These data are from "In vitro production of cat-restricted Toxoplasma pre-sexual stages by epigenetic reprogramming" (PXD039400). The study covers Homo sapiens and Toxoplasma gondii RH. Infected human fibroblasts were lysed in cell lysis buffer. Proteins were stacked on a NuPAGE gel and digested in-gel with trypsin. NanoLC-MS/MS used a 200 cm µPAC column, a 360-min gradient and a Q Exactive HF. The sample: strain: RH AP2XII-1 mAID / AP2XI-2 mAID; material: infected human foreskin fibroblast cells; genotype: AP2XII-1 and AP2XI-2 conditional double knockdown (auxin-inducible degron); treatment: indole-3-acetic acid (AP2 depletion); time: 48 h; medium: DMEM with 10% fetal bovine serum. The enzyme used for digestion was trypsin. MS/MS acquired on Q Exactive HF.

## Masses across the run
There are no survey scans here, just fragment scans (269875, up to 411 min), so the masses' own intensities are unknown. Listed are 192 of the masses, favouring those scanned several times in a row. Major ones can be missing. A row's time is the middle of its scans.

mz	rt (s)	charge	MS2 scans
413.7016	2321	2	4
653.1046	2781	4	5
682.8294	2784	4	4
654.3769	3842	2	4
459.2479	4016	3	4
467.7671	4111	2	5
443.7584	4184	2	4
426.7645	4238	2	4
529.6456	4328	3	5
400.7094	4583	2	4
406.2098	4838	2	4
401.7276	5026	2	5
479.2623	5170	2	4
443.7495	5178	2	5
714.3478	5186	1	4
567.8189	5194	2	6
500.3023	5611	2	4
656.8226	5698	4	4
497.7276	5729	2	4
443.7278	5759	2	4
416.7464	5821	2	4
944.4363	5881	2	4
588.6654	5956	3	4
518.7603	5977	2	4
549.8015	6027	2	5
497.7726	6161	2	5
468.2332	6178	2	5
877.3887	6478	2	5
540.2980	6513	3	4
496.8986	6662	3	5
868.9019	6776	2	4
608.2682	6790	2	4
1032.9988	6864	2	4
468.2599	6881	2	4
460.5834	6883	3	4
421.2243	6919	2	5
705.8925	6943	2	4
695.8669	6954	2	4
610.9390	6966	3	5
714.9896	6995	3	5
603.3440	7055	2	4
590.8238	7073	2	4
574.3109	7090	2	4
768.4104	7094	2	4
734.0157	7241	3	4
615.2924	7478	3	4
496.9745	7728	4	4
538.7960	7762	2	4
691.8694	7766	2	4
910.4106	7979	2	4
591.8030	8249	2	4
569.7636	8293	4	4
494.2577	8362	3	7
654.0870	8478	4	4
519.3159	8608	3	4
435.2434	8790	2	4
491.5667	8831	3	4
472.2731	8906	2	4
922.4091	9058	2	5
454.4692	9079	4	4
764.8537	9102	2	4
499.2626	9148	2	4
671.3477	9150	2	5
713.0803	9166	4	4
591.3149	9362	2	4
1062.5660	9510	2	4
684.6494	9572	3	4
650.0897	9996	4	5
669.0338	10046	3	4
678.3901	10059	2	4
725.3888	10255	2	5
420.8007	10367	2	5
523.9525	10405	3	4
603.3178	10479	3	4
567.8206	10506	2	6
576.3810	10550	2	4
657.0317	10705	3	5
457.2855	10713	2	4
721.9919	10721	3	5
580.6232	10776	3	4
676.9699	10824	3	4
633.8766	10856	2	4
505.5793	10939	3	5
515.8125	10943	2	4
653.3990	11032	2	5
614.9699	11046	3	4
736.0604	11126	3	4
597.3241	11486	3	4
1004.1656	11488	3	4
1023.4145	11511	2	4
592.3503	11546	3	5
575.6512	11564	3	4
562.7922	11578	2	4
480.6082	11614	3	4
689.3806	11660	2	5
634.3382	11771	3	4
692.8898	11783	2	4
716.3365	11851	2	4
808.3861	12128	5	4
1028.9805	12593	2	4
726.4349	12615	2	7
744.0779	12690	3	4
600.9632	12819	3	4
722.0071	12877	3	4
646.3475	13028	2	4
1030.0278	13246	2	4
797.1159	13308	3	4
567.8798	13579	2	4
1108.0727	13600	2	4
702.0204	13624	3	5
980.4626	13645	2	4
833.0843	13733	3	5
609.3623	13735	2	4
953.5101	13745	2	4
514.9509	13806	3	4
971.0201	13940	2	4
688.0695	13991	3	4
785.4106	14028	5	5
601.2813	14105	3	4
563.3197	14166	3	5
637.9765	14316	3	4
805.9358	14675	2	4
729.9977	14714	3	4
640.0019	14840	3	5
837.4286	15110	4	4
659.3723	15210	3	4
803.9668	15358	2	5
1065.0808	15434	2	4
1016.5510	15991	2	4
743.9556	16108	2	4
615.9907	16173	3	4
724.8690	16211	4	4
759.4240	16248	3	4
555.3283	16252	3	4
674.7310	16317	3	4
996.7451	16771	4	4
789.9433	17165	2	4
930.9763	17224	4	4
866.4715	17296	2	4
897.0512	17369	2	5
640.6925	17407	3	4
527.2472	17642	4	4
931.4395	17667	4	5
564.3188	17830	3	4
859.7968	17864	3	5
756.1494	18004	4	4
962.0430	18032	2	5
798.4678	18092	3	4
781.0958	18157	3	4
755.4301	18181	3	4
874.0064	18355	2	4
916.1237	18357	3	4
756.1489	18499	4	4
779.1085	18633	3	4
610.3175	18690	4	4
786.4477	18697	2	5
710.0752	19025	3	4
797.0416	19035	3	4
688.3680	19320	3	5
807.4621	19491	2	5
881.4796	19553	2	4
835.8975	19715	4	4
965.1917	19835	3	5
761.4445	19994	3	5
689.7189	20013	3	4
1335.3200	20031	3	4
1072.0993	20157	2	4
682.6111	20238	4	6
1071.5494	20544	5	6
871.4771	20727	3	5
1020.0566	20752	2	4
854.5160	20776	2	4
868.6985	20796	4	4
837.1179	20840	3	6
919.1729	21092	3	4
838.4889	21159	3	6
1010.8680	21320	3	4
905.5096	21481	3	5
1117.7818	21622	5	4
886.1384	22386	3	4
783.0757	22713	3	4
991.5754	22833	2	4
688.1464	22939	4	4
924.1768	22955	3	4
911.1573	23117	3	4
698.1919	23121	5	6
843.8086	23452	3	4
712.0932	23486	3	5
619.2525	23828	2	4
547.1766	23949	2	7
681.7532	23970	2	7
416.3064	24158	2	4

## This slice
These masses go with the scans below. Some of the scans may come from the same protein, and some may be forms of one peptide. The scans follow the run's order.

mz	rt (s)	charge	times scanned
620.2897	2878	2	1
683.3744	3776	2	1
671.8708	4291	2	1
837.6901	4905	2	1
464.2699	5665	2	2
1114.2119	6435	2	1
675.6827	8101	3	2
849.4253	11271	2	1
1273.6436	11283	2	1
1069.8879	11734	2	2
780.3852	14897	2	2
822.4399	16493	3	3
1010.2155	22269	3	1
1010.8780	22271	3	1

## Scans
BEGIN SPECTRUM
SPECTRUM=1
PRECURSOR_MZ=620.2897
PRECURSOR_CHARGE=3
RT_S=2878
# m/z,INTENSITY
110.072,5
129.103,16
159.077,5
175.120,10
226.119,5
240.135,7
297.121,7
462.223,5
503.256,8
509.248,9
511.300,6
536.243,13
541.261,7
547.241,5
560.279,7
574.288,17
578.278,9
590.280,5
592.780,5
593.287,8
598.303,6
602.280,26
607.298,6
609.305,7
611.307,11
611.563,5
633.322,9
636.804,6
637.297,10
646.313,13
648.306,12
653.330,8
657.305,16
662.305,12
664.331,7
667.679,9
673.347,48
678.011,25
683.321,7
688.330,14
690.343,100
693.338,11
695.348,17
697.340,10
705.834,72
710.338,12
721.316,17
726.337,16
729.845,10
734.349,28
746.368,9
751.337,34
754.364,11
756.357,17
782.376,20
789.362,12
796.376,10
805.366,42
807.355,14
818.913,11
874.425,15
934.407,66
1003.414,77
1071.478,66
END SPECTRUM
Sequence: TGSTTPELHEDPSTETR picked at isotope +1 (prob. 99%)
Protein: Proteasome activator pa28 beta subunit protein (TGRH88_044130, A0A7J6K058, Toxoplasma gondii)
Assignments:
y1	175.120
y5	593.287
y6	690.343
y7	805.366
y8	934.407
y9	1071.478
y9 2+	536.243
y10 2+	592.780
y11 2+	657.305
y12 2+	705.834
y13 2+	756.357
b2	159.077
y11-H2O 2+	648.306
PELHED internal	721.316
imm(H)	110.072

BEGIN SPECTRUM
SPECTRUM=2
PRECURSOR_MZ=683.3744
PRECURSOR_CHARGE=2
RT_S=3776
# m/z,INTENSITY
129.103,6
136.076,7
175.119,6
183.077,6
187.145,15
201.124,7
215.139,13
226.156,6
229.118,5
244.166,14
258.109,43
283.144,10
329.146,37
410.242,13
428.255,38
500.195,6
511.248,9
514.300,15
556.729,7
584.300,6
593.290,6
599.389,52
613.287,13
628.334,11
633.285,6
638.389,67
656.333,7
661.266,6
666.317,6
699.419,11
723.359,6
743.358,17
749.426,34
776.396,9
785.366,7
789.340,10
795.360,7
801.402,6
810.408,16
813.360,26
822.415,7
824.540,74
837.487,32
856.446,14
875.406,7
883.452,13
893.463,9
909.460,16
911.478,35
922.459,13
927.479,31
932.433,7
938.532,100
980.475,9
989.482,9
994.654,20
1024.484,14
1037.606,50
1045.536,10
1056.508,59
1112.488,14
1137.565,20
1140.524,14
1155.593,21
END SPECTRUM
Sequence: (ac)-SAGAVTAQPLPSPK (prob. 99%)
Protein: Proteasome/cyclosome repeat-containing protein (TGRH88_067980, A0A7J6K2D5, Toxoplasma gondii)
Assignments:
y2	244.166
y4	428.255
y6	638.389
y8	837.487
y9	938.532
y10	1037.606
b3	258.109
b4	329.146
y1-H2O	129.103
y2-H2O	226.156
y4-H2O	410.242
y7-NH3	749.426
b2-H2O	183.077
b6-H2O	511.248

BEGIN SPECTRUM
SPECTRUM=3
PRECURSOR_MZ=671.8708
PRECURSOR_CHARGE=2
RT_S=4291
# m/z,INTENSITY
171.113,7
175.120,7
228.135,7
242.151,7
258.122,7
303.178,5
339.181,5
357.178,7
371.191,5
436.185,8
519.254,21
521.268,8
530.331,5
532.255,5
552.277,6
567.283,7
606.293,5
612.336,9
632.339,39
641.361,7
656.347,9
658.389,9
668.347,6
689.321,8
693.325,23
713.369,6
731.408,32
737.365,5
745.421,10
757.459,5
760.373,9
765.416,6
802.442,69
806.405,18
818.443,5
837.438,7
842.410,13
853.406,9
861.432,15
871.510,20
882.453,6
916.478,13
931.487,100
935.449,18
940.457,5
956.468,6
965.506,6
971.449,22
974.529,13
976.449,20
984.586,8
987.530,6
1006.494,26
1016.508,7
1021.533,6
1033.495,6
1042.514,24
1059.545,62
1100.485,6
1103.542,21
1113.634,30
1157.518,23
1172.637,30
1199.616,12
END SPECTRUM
Sequence: AVLQEAVLSEQR (prob. 99%)
Protein: non-specific serine/threonine protein kinase (TGRH88_068290, A0A7J6K2G1, Toxoplasma gondii)
Assignments:
y1	175.120
y2	303.178
y4	519.254
y5	632.339
y6	731.408
y7	802.442
y8	931.487
y9	1059.545
y10	1172.637
b2	171.113
b6	612.336
y9-NH3	1042.514
y9-H2O 2+	521.268
LQE internal	371.191
Another precursor seems to contribute: GLAPAEISAVC(cam)EK (2+, m/z 672.85): b3 242.151, y3 436.185, y5 606.293, y6 693.325, y7 806.405, y8 935.449, y9 1006.494, y10 1103.542

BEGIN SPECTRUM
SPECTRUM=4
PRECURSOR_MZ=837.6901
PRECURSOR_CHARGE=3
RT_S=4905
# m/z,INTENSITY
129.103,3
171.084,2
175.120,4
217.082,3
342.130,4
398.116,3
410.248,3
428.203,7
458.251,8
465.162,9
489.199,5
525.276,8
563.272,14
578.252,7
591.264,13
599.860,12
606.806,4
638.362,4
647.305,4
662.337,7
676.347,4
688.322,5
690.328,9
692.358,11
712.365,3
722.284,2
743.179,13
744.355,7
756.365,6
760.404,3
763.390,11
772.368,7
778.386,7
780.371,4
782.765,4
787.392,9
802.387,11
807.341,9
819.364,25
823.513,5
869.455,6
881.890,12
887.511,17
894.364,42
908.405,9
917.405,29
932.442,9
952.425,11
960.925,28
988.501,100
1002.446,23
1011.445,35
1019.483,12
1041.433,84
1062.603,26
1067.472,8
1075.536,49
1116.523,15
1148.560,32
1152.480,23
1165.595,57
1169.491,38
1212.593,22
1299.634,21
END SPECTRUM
Sequence: TDGSETSAC(cam)DTSSHSPQASFPWR (prob. 99%)
Protein: Proteasome activator pa28 beta subunit protein (TGRH88_044130, A0A7J6K058, Toxoplasma gondii)
Assignments:
y1	175.120
y3	458.251
y5	692.358
y6	763.390
y8	988.501
y9	1075.536
y10	1212.593
y10 2+	606.806
y11	1299.634
y13 2+	744.355
y15 2+	881.890
y16 2+	917.405
y17 2+	960.925
y18 2+	1011.445
b2	217.082
y16-H2O 2+	908.405
y18-H2O 2+	1002.446

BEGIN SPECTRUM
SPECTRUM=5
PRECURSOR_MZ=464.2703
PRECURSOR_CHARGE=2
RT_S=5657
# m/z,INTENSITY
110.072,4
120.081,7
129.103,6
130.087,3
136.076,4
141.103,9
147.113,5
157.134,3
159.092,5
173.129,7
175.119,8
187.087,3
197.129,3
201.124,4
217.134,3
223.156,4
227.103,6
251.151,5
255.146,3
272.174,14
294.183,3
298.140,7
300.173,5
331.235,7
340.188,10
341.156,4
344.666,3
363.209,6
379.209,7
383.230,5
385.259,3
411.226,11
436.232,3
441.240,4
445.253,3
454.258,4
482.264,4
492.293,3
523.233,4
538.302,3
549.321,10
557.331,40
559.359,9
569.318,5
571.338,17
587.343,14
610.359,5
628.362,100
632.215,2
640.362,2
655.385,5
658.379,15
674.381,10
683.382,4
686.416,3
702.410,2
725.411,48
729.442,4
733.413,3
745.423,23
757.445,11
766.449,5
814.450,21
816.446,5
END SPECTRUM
Sequence: LWAPELAK (prob. 99%)
Protein: non-specific serine/threonine protein kinase (TGRH88_068290, A0A7J6K2G1, Toxoplasma gondii)
Assignments:
y1	147.113
y3	331.235
y5	557.331
y6	628.362
y7	814.450
b2	300.173
y1-H2O	129.103
y1-NH3	130.087
y2-NH3	201.124
y6-H2O	610.359
a2	272.174
APE internal	298.140
PEL internal	340.188
APEL internal	411.226
imm(W)	159.092

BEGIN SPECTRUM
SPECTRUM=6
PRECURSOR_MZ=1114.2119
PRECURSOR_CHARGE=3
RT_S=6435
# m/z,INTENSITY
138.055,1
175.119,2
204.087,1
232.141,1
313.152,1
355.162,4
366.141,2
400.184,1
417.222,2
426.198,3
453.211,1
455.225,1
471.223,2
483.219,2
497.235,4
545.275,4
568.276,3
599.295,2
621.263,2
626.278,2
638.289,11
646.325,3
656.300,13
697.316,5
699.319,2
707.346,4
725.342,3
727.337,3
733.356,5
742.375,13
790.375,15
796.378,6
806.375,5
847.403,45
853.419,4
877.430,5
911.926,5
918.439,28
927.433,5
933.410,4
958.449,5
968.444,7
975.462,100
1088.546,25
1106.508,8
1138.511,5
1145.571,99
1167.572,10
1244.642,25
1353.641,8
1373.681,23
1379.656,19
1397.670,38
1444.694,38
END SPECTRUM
Sequence: GGSPTAGQPSQSTLQPEQAAAEVGLGAGGSTQGQGR picked at isotope +3 (prob. 98%)
Protein: non-specific serine/threonine protein kinase (TGRH88_068290, A0A7J6K2G1, Toxoplasma gondii)
Assignments:
y1	175.119
y2	232.141
y4	417.222
y5	545.275
y6	646.325
y7	733.356
y8	790.375
y9	847.403
y10	918.439
y11	975.462
y12	1088.546
y13	1145.571
y14	1244.642
y15	1373.681
b5	400.184
b6	471.223
b8	656.300
b11	968.444
b15	1397.670
b6-H2O	453.211
b8-H2O	638.289
b13-H2O	1138.511
b15-H2O	1379.656
QPS internal	313.152
QPE internal	355.162
PEQA internal	426.198
PTAGQ internal	455.225
QPEQ internal	483.219
PEQAA internal	497.235
PEQAAA internal	568.276

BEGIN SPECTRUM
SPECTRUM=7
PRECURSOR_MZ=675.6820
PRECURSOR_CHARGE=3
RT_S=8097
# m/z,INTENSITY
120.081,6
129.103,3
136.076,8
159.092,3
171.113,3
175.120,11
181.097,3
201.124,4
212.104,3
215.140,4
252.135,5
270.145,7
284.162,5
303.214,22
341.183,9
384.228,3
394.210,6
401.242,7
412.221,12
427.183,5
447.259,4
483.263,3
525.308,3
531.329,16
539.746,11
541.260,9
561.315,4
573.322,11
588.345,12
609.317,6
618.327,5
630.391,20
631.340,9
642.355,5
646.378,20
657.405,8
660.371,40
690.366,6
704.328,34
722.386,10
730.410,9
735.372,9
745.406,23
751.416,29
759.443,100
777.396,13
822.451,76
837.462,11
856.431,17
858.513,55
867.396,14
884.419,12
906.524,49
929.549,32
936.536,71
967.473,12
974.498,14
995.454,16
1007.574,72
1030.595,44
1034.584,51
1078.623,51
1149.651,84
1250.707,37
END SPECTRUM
Sequence: YPNTLDYQTAVVELDRK (prob. 99%)
Protein: Proteasome activator pa28 beta subunit protein (TGRH88_044130, A0A7J6K058, Toxoplasma gondii)
Assignments:
y2	303.214
y4	531.329
y5	660.371
y6	759.443
y7	858.513
y8	929.549
y9	1030.595
b6	704.328
b7	867.396
b8	995.454
y1-H2O	129.103
y5-H2O	642.355
imm(Y)	136.076

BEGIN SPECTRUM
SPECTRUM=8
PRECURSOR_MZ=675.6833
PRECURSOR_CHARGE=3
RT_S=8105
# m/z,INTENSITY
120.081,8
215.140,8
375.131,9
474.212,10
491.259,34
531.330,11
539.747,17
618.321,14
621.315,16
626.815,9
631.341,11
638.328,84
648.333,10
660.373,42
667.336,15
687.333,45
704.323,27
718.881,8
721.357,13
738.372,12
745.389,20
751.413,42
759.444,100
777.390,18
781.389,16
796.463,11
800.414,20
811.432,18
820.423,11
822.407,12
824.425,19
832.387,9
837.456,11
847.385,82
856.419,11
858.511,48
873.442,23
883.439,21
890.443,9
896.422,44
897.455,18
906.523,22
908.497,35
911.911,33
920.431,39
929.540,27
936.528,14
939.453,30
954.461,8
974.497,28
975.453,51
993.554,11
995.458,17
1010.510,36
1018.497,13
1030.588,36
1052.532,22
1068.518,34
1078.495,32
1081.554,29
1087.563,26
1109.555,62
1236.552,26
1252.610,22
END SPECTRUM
Same precursor as scan 7 and at about the same time. The peaks in common include scan 7's b6, b8, y4, y5, y6, y7, y8 and y9.
Sequence: YPNTLDYQTAVVELDRK (prob. 99%)
Protein: Proteasome activator pa28 beta subunit protein (TGRH88_044130, A0A7J6K058, Toxoplasma gondii)
Assignments:
y4	531.330
y5	660.373
y6	759.444
y7	858.511
y8	929.540
y9	1030.588
y12 2+	718.881
b6	704.323
b8	995.458
b9-H2O	1078.495
Another precursor seems to contribute: VC(cam)DVLKQEHPEWGDEQLFQTSR (4+, m/z 676.07): y4 491.259, y5 638.328, y6 751.413, b9 1109.555

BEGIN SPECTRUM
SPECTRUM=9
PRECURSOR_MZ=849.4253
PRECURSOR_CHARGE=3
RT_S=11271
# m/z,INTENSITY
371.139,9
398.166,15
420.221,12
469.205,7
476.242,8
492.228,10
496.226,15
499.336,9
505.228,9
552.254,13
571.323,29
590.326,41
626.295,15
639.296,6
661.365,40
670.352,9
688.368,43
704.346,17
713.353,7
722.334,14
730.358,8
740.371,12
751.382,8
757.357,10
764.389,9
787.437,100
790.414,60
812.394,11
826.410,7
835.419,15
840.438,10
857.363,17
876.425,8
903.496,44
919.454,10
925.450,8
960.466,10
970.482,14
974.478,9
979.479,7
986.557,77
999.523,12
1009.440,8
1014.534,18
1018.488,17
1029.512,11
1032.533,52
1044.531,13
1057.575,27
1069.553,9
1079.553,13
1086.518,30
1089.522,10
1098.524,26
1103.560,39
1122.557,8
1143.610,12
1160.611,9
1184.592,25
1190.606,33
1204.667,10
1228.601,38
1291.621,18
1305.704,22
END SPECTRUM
Sequence: VPYSQIVPNADATSAELEAGISSAR (prob. 90%)
Protein: non-specific serine/threonine protein kinase (TGRH88_068290, A0A7J6K2G1, Toxoplasma gondii)
Assignments:
y4	420.221
y6	590.326
y7	661.365
y8	790.414
y9	903.496
y10	1032.533
y11	1103.560
y12	1190.606
b6	688.368
b7	787.437
b11	1184.592
y10-H2O	1014.534
y15-H2O 2+	730.358
b6-H2O	670.352
PNAD internal	398.166
PNADA internal	469.205

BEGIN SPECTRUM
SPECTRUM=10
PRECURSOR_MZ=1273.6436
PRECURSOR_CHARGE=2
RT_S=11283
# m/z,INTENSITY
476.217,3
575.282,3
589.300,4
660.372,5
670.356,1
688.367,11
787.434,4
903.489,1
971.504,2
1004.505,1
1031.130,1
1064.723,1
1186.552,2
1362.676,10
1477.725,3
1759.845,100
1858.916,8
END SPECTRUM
The same neutral mass as scan 9, in a different charge state and at about the same time. Recurring here: scan 9's b6, b7 and y9.
Sequence: VPYSQIVPNADATSAELEAGISSAR (prob. 90%)
Protein: non-specific serine/threonine protein kinase (TGRH88_068290, A0A7J6K2G1, Toxoplasma gondii)
Assignments:
y9	903.489
y14	1362.676
y15	1477.725
y18	1759.845
y19	1858.916
b5	575.282
b6	688.367
b7	787.434
b6-H2O	670.356
a6	660.372
PYSQ internal	476.217
PYSQI internal	589.300

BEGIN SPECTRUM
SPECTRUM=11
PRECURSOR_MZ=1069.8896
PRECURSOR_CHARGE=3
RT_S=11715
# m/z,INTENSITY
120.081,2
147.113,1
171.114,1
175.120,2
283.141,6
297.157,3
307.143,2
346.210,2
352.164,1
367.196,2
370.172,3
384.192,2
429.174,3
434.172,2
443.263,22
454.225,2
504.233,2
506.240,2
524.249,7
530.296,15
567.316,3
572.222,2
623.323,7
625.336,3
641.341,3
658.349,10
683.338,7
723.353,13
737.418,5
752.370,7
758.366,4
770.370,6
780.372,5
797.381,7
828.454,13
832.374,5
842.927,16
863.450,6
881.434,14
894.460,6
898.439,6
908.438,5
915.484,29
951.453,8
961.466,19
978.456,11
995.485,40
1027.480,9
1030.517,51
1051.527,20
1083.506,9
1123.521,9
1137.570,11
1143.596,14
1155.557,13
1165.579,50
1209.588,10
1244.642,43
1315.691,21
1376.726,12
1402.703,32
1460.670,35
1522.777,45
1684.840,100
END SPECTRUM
Sequence: AVPTPASLGQENPLFPGQSATLDSGIQSPAQK picked at isotope +1 (prob. 99%)
Protein: non-specific serine/threonine protein kinase (TGRH88_068290, A0A7J6K2G1, Toxoplasma gondii)
Assignments:
y1	147.113
y3	346.210
y4	443.263
y5	530.296
y6	658.349
y8	828.454
y9	915.484
y10	1030.517
y11	1143.596
y12	1244.642
y13	1315.691
y14	1402.703
y17	1684.840
y17 2+	842.927
b2	171.114
b8	737.418
b11	1051.527
b12	1165.579
b15	1522.777
PGQ internal	283.141
PAQ internal	297.157
PTPA internal	367.196
PGQS internal	370.172
GQEN internal	429.174
ENPL internal	454.225
imm(F)	120.081

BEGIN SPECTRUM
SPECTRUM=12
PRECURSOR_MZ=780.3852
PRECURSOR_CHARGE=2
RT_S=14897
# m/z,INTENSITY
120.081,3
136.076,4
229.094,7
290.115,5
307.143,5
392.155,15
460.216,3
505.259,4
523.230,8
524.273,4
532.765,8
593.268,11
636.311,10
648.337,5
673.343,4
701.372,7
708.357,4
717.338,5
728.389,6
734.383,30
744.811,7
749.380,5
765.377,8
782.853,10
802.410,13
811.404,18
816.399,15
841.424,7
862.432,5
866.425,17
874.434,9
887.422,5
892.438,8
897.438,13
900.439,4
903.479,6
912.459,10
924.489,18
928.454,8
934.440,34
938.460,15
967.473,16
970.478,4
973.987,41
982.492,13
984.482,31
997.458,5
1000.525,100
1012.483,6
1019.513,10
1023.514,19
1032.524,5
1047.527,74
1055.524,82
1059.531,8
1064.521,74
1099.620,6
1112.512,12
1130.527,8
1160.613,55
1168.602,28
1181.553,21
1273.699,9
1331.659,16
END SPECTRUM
Sequence: NNYIMLYDLIC(cam)K (prob. 99%)
Protein: Proteasome activator pa28 beta subunit protein (TGRH88_044130, A0A7J6K058, Toxoplasma gondii)
Assignments:
y2	307.143
y5	648.337
y6	811.404
y7	924.489
y8	1055.524
y9	1168.602
y10	1331.659
b2	229.094
b3	392.155
b6	749.380
y2-NH3	290.115
imm(Y)	136.076
Another precursor seems to contribute: TEHPQPPFLLLPTTGC(cam)LM(ox)IR (3+, m/z 779.74): b5 593.268, y5 708.357, y6 765.377, y7 866.425, b8 934.440, y8 967.473, b9 1047.527, y9 1064.521, b10 1160.613, b11 1273.699

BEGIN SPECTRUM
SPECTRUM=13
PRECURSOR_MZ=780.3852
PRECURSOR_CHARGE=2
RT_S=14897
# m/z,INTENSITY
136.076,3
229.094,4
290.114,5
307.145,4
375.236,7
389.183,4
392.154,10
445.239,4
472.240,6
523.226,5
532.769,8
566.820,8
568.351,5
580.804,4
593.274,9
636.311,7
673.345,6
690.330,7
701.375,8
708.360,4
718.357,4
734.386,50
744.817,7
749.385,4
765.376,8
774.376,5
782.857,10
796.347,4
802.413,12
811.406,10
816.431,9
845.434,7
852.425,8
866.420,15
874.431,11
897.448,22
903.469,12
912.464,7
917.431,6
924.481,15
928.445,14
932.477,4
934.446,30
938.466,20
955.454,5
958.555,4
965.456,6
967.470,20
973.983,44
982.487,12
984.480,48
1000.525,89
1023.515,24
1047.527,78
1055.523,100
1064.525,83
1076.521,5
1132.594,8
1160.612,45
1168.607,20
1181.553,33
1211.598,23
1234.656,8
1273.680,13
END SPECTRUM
Same precursor as scan 12 and at about the same time. Recurring here: that scan's b2, b3, y2, y6, y7, y8 and y9.
Sequence: NNYIMLYDLIC(cam)K (prob. 99%)
Protein: Proteasome activator pa28 beta subunit protein (TGRH88_044130, A0A7J6K058, Toxoplasma gondii)
Assignments:
y2	307.145
y6	811.406
y7	924.481
y8	1055.523
y9	1168.607
b2	229.094
b3	392.154
y2-NH3	290.114
imm(Y)	136.076
Another precursor seems to contribute: TEHPQPPFLLLPTTGC(cam)LM(ox)IR (3+, m/z 779.74): y6 765.376, y7 866.420, y8 967.470, b9 1047.527, y9 1064.525, b10 1160.612

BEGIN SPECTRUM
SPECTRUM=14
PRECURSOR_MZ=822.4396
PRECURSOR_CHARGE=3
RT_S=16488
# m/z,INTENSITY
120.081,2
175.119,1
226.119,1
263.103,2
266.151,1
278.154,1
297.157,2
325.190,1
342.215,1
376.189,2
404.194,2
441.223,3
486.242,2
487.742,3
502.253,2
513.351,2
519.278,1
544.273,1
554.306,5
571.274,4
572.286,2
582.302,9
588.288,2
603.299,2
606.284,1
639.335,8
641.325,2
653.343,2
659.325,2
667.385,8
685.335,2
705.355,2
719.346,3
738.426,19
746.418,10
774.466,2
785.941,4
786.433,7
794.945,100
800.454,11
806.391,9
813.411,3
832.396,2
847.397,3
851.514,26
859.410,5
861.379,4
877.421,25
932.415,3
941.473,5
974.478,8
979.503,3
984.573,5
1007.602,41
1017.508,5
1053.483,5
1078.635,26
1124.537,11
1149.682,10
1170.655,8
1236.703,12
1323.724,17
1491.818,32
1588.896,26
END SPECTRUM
Sequence: AGLGAAM(ox)AFAPPASSAAGVLALLHER (prob. 99%)
Protein: Proteasome/cyclosome repeat-containing protein (TGRH88_067980, A0A7J6K2D5, Toxoplasma gondii)
Assignments:
y1	175.119
y3	441.223
y4	554.306
y5	667.385
y6	738.426
y7	851.514
y9	1007.602
y10	1078.635
y11	1149.682
y12	1236.703
y13	1323.724
y15	1491.818
y15 2+	746.418
y16	1588.896
y16 2+	794.945
b7	588.288
b8	659.325
b9	806.391
b10	877.421
b11	974.478
y5-H2O 2+	325.190
y16-H2O 2+	785.941
y16-NH3 2+	786.433
b10-H2O	859.410
b13-H2O	1124.537
APP internal	266.151
imm(F)	120.081

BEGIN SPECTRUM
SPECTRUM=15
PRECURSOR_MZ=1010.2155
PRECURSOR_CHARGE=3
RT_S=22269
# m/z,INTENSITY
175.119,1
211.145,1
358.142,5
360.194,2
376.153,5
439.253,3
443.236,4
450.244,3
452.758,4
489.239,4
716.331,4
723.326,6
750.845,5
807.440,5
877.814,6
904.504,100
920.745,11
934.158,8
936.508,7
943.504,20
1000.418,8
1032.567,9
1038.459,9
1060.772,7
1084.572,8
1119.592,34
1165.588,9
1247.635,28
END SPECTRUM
Sequence: EVM(ox)LLPLIDGSALNSLVQSQPPFLFQR (prob. 90%)
Protein: non-specific serine/threonine protein kinase (TGRH88_068290, A0A7J6K2G1, Toxoplasma gondii)
Assignments:
y1	175.119
y3	450.244
y6	807.440
y7	904.504
y7 2+	452.758
y8	1032.567
y9	1119.592
y10	1247.635
b3	376.153
b4	489.239
b3-H2O	358.142
LP internal	211.145
VM(ox)L internal	360.194
PLID internal	439.253

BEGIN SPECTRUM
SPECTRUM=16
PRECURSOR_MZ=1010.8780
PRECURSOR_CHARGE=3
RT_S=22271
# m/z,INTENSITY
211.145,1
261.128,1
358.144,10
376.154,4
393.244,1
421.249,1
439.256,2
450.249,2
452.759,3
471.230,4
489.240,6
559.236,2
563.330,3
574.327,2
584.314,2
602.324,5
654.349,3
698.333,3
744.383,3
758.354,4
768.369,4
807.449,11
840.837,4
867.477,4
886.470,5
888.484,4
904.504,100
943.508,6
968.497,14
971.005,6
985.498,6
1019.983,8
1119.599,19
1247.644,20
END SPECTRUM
Sequence: EVM(ox)LLPLIDGSALN(deam)SLVQSQPPFLFQR picked at isotope +1 (prob. 50%); EVM(ox)LLPLIDGSALNSLVQSQPPFLFQR picked at isotope +2 (prob. 40%)
Deamidation and a 13C precursor both add about 1 Da.
Protein: non-specific serine/threonine protein kinase (TGRH88_068290, A0A7J6K2G1, Toxoplasma gondii)
Assignments (best match):
y3	450.249
y4	563.330
y6	807.449
y7	904.504
y7 2+	452.759
y9	1119.599
y10	1247.644
b3	376.154
b4	489.240
b5	602.324
b3-H2O	358.144
b4-H2O	471.230
b5-H2O	584.314
a5	574.327
LP internal	211.145
M(ox)L internal	261.128
PLID internal	439.256

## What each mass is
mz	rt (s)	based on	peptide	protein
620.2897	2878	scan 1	TGSTTPELHEDPSTETR picked at isotope +1	Proteasome activator pa28 beta subunit protein (A0A7J6K058)
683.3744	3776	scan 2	(ac)-SAGAVTAQPLPSPK	Proteasome/cyclosome repeat-containing protein (A0A7J6K2D5)
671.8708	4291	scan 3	AVLQEAVLSEQR	non-specific serine/threonine protein kinase (A0A7J6K2G1)
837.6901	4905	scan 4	TDGSETSAC(cam)DTSSHSPQASFPWR	Proteasome activator pa28 beta subunit protein (A0A7J6K058)
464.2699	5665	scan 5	LWAPELAK	non-specific serine/threonine protein kinase (A0A7J6K2G1)
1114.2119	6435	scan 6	GGSPTAGQPSQSTLQPEQAAAEVGLGAGGSTQGQGR picked at isotope +3	non-specific serine/threonine protein kinase (A0A7J6K2G1)
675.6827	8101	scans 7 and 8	YPNTLDYQTAVVELDRK	Proteasome activator pa28 beta subunit protein (A0A7J6K058)
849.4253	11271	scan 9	VPYSQIVPNADATSAELEAGISSAR	non-specific serine/threonine protein kinase (A0A7J6K2G1)
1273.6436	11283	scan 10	VPYSQIVPNADATSAELEAGISSAR	non-specific serine/threonine protein kinase (A0A7J6K2G1)
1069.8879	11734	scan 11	AVPTPASLGQENPLFPGQSATLDSGIQSPAQK picked at isotope +1	non-specific serine/threonine protein kinase (A0A7J6K2G1)
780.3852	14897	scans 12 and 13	NNYIMLYDLIC(cam)K	Proteasome activator pa28 beta subunit protein (A0A7J6K058)
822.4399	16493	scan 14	AGLGAAM(ox)AFAPPASSAAGVLALLHER	Proteasome/cyclosome repeat-containing protein (A0A7J6K2D5)
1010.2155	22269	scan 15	EVM(ox)LLPLIDGSALNSLVQSQPPFLFQR	non-specific serine/threonine protein kinase (A0A7J6K2G1)
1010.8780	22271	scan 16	EVM(ox)LLPLIDGSALN(deam)SLVQSQPPFLFQR picked at isotope +1 (uncertain)	non-specific serine/threonine protein kinase (A0A7J6K2G1)

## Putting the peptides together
- Scans 1, 4, 7, 8, 12 and 13: 4 peptides of Proteasome activator pa28 beta subunit protein (TGRH88_044130, A0A7J6K058, Toxoplasma gondii). These scans cover residues 208-230, 279-295, 423-439 and 453-464 of its 485 residues.
- Scans 2 and 14: 2 peptides of Proteasome/cyclosome repeat-containing protein (TGRH88_067980, A0A7J6K2D5, Toxoplasma gondii). These scans cover residues 2-41 of its 1156 residues.
- Scans 3, 5, 6, 9, 10, 11, 15 and 16: 6 peptides of non-specific serine/threonine protein kinase (TGRH88_068290, A0A7J6K2G1, Toxoplasma gondii). These scans cover residues 63-98, 213-244, 324-335, 405-429, 491-517 and 578-585 of its 707 residues.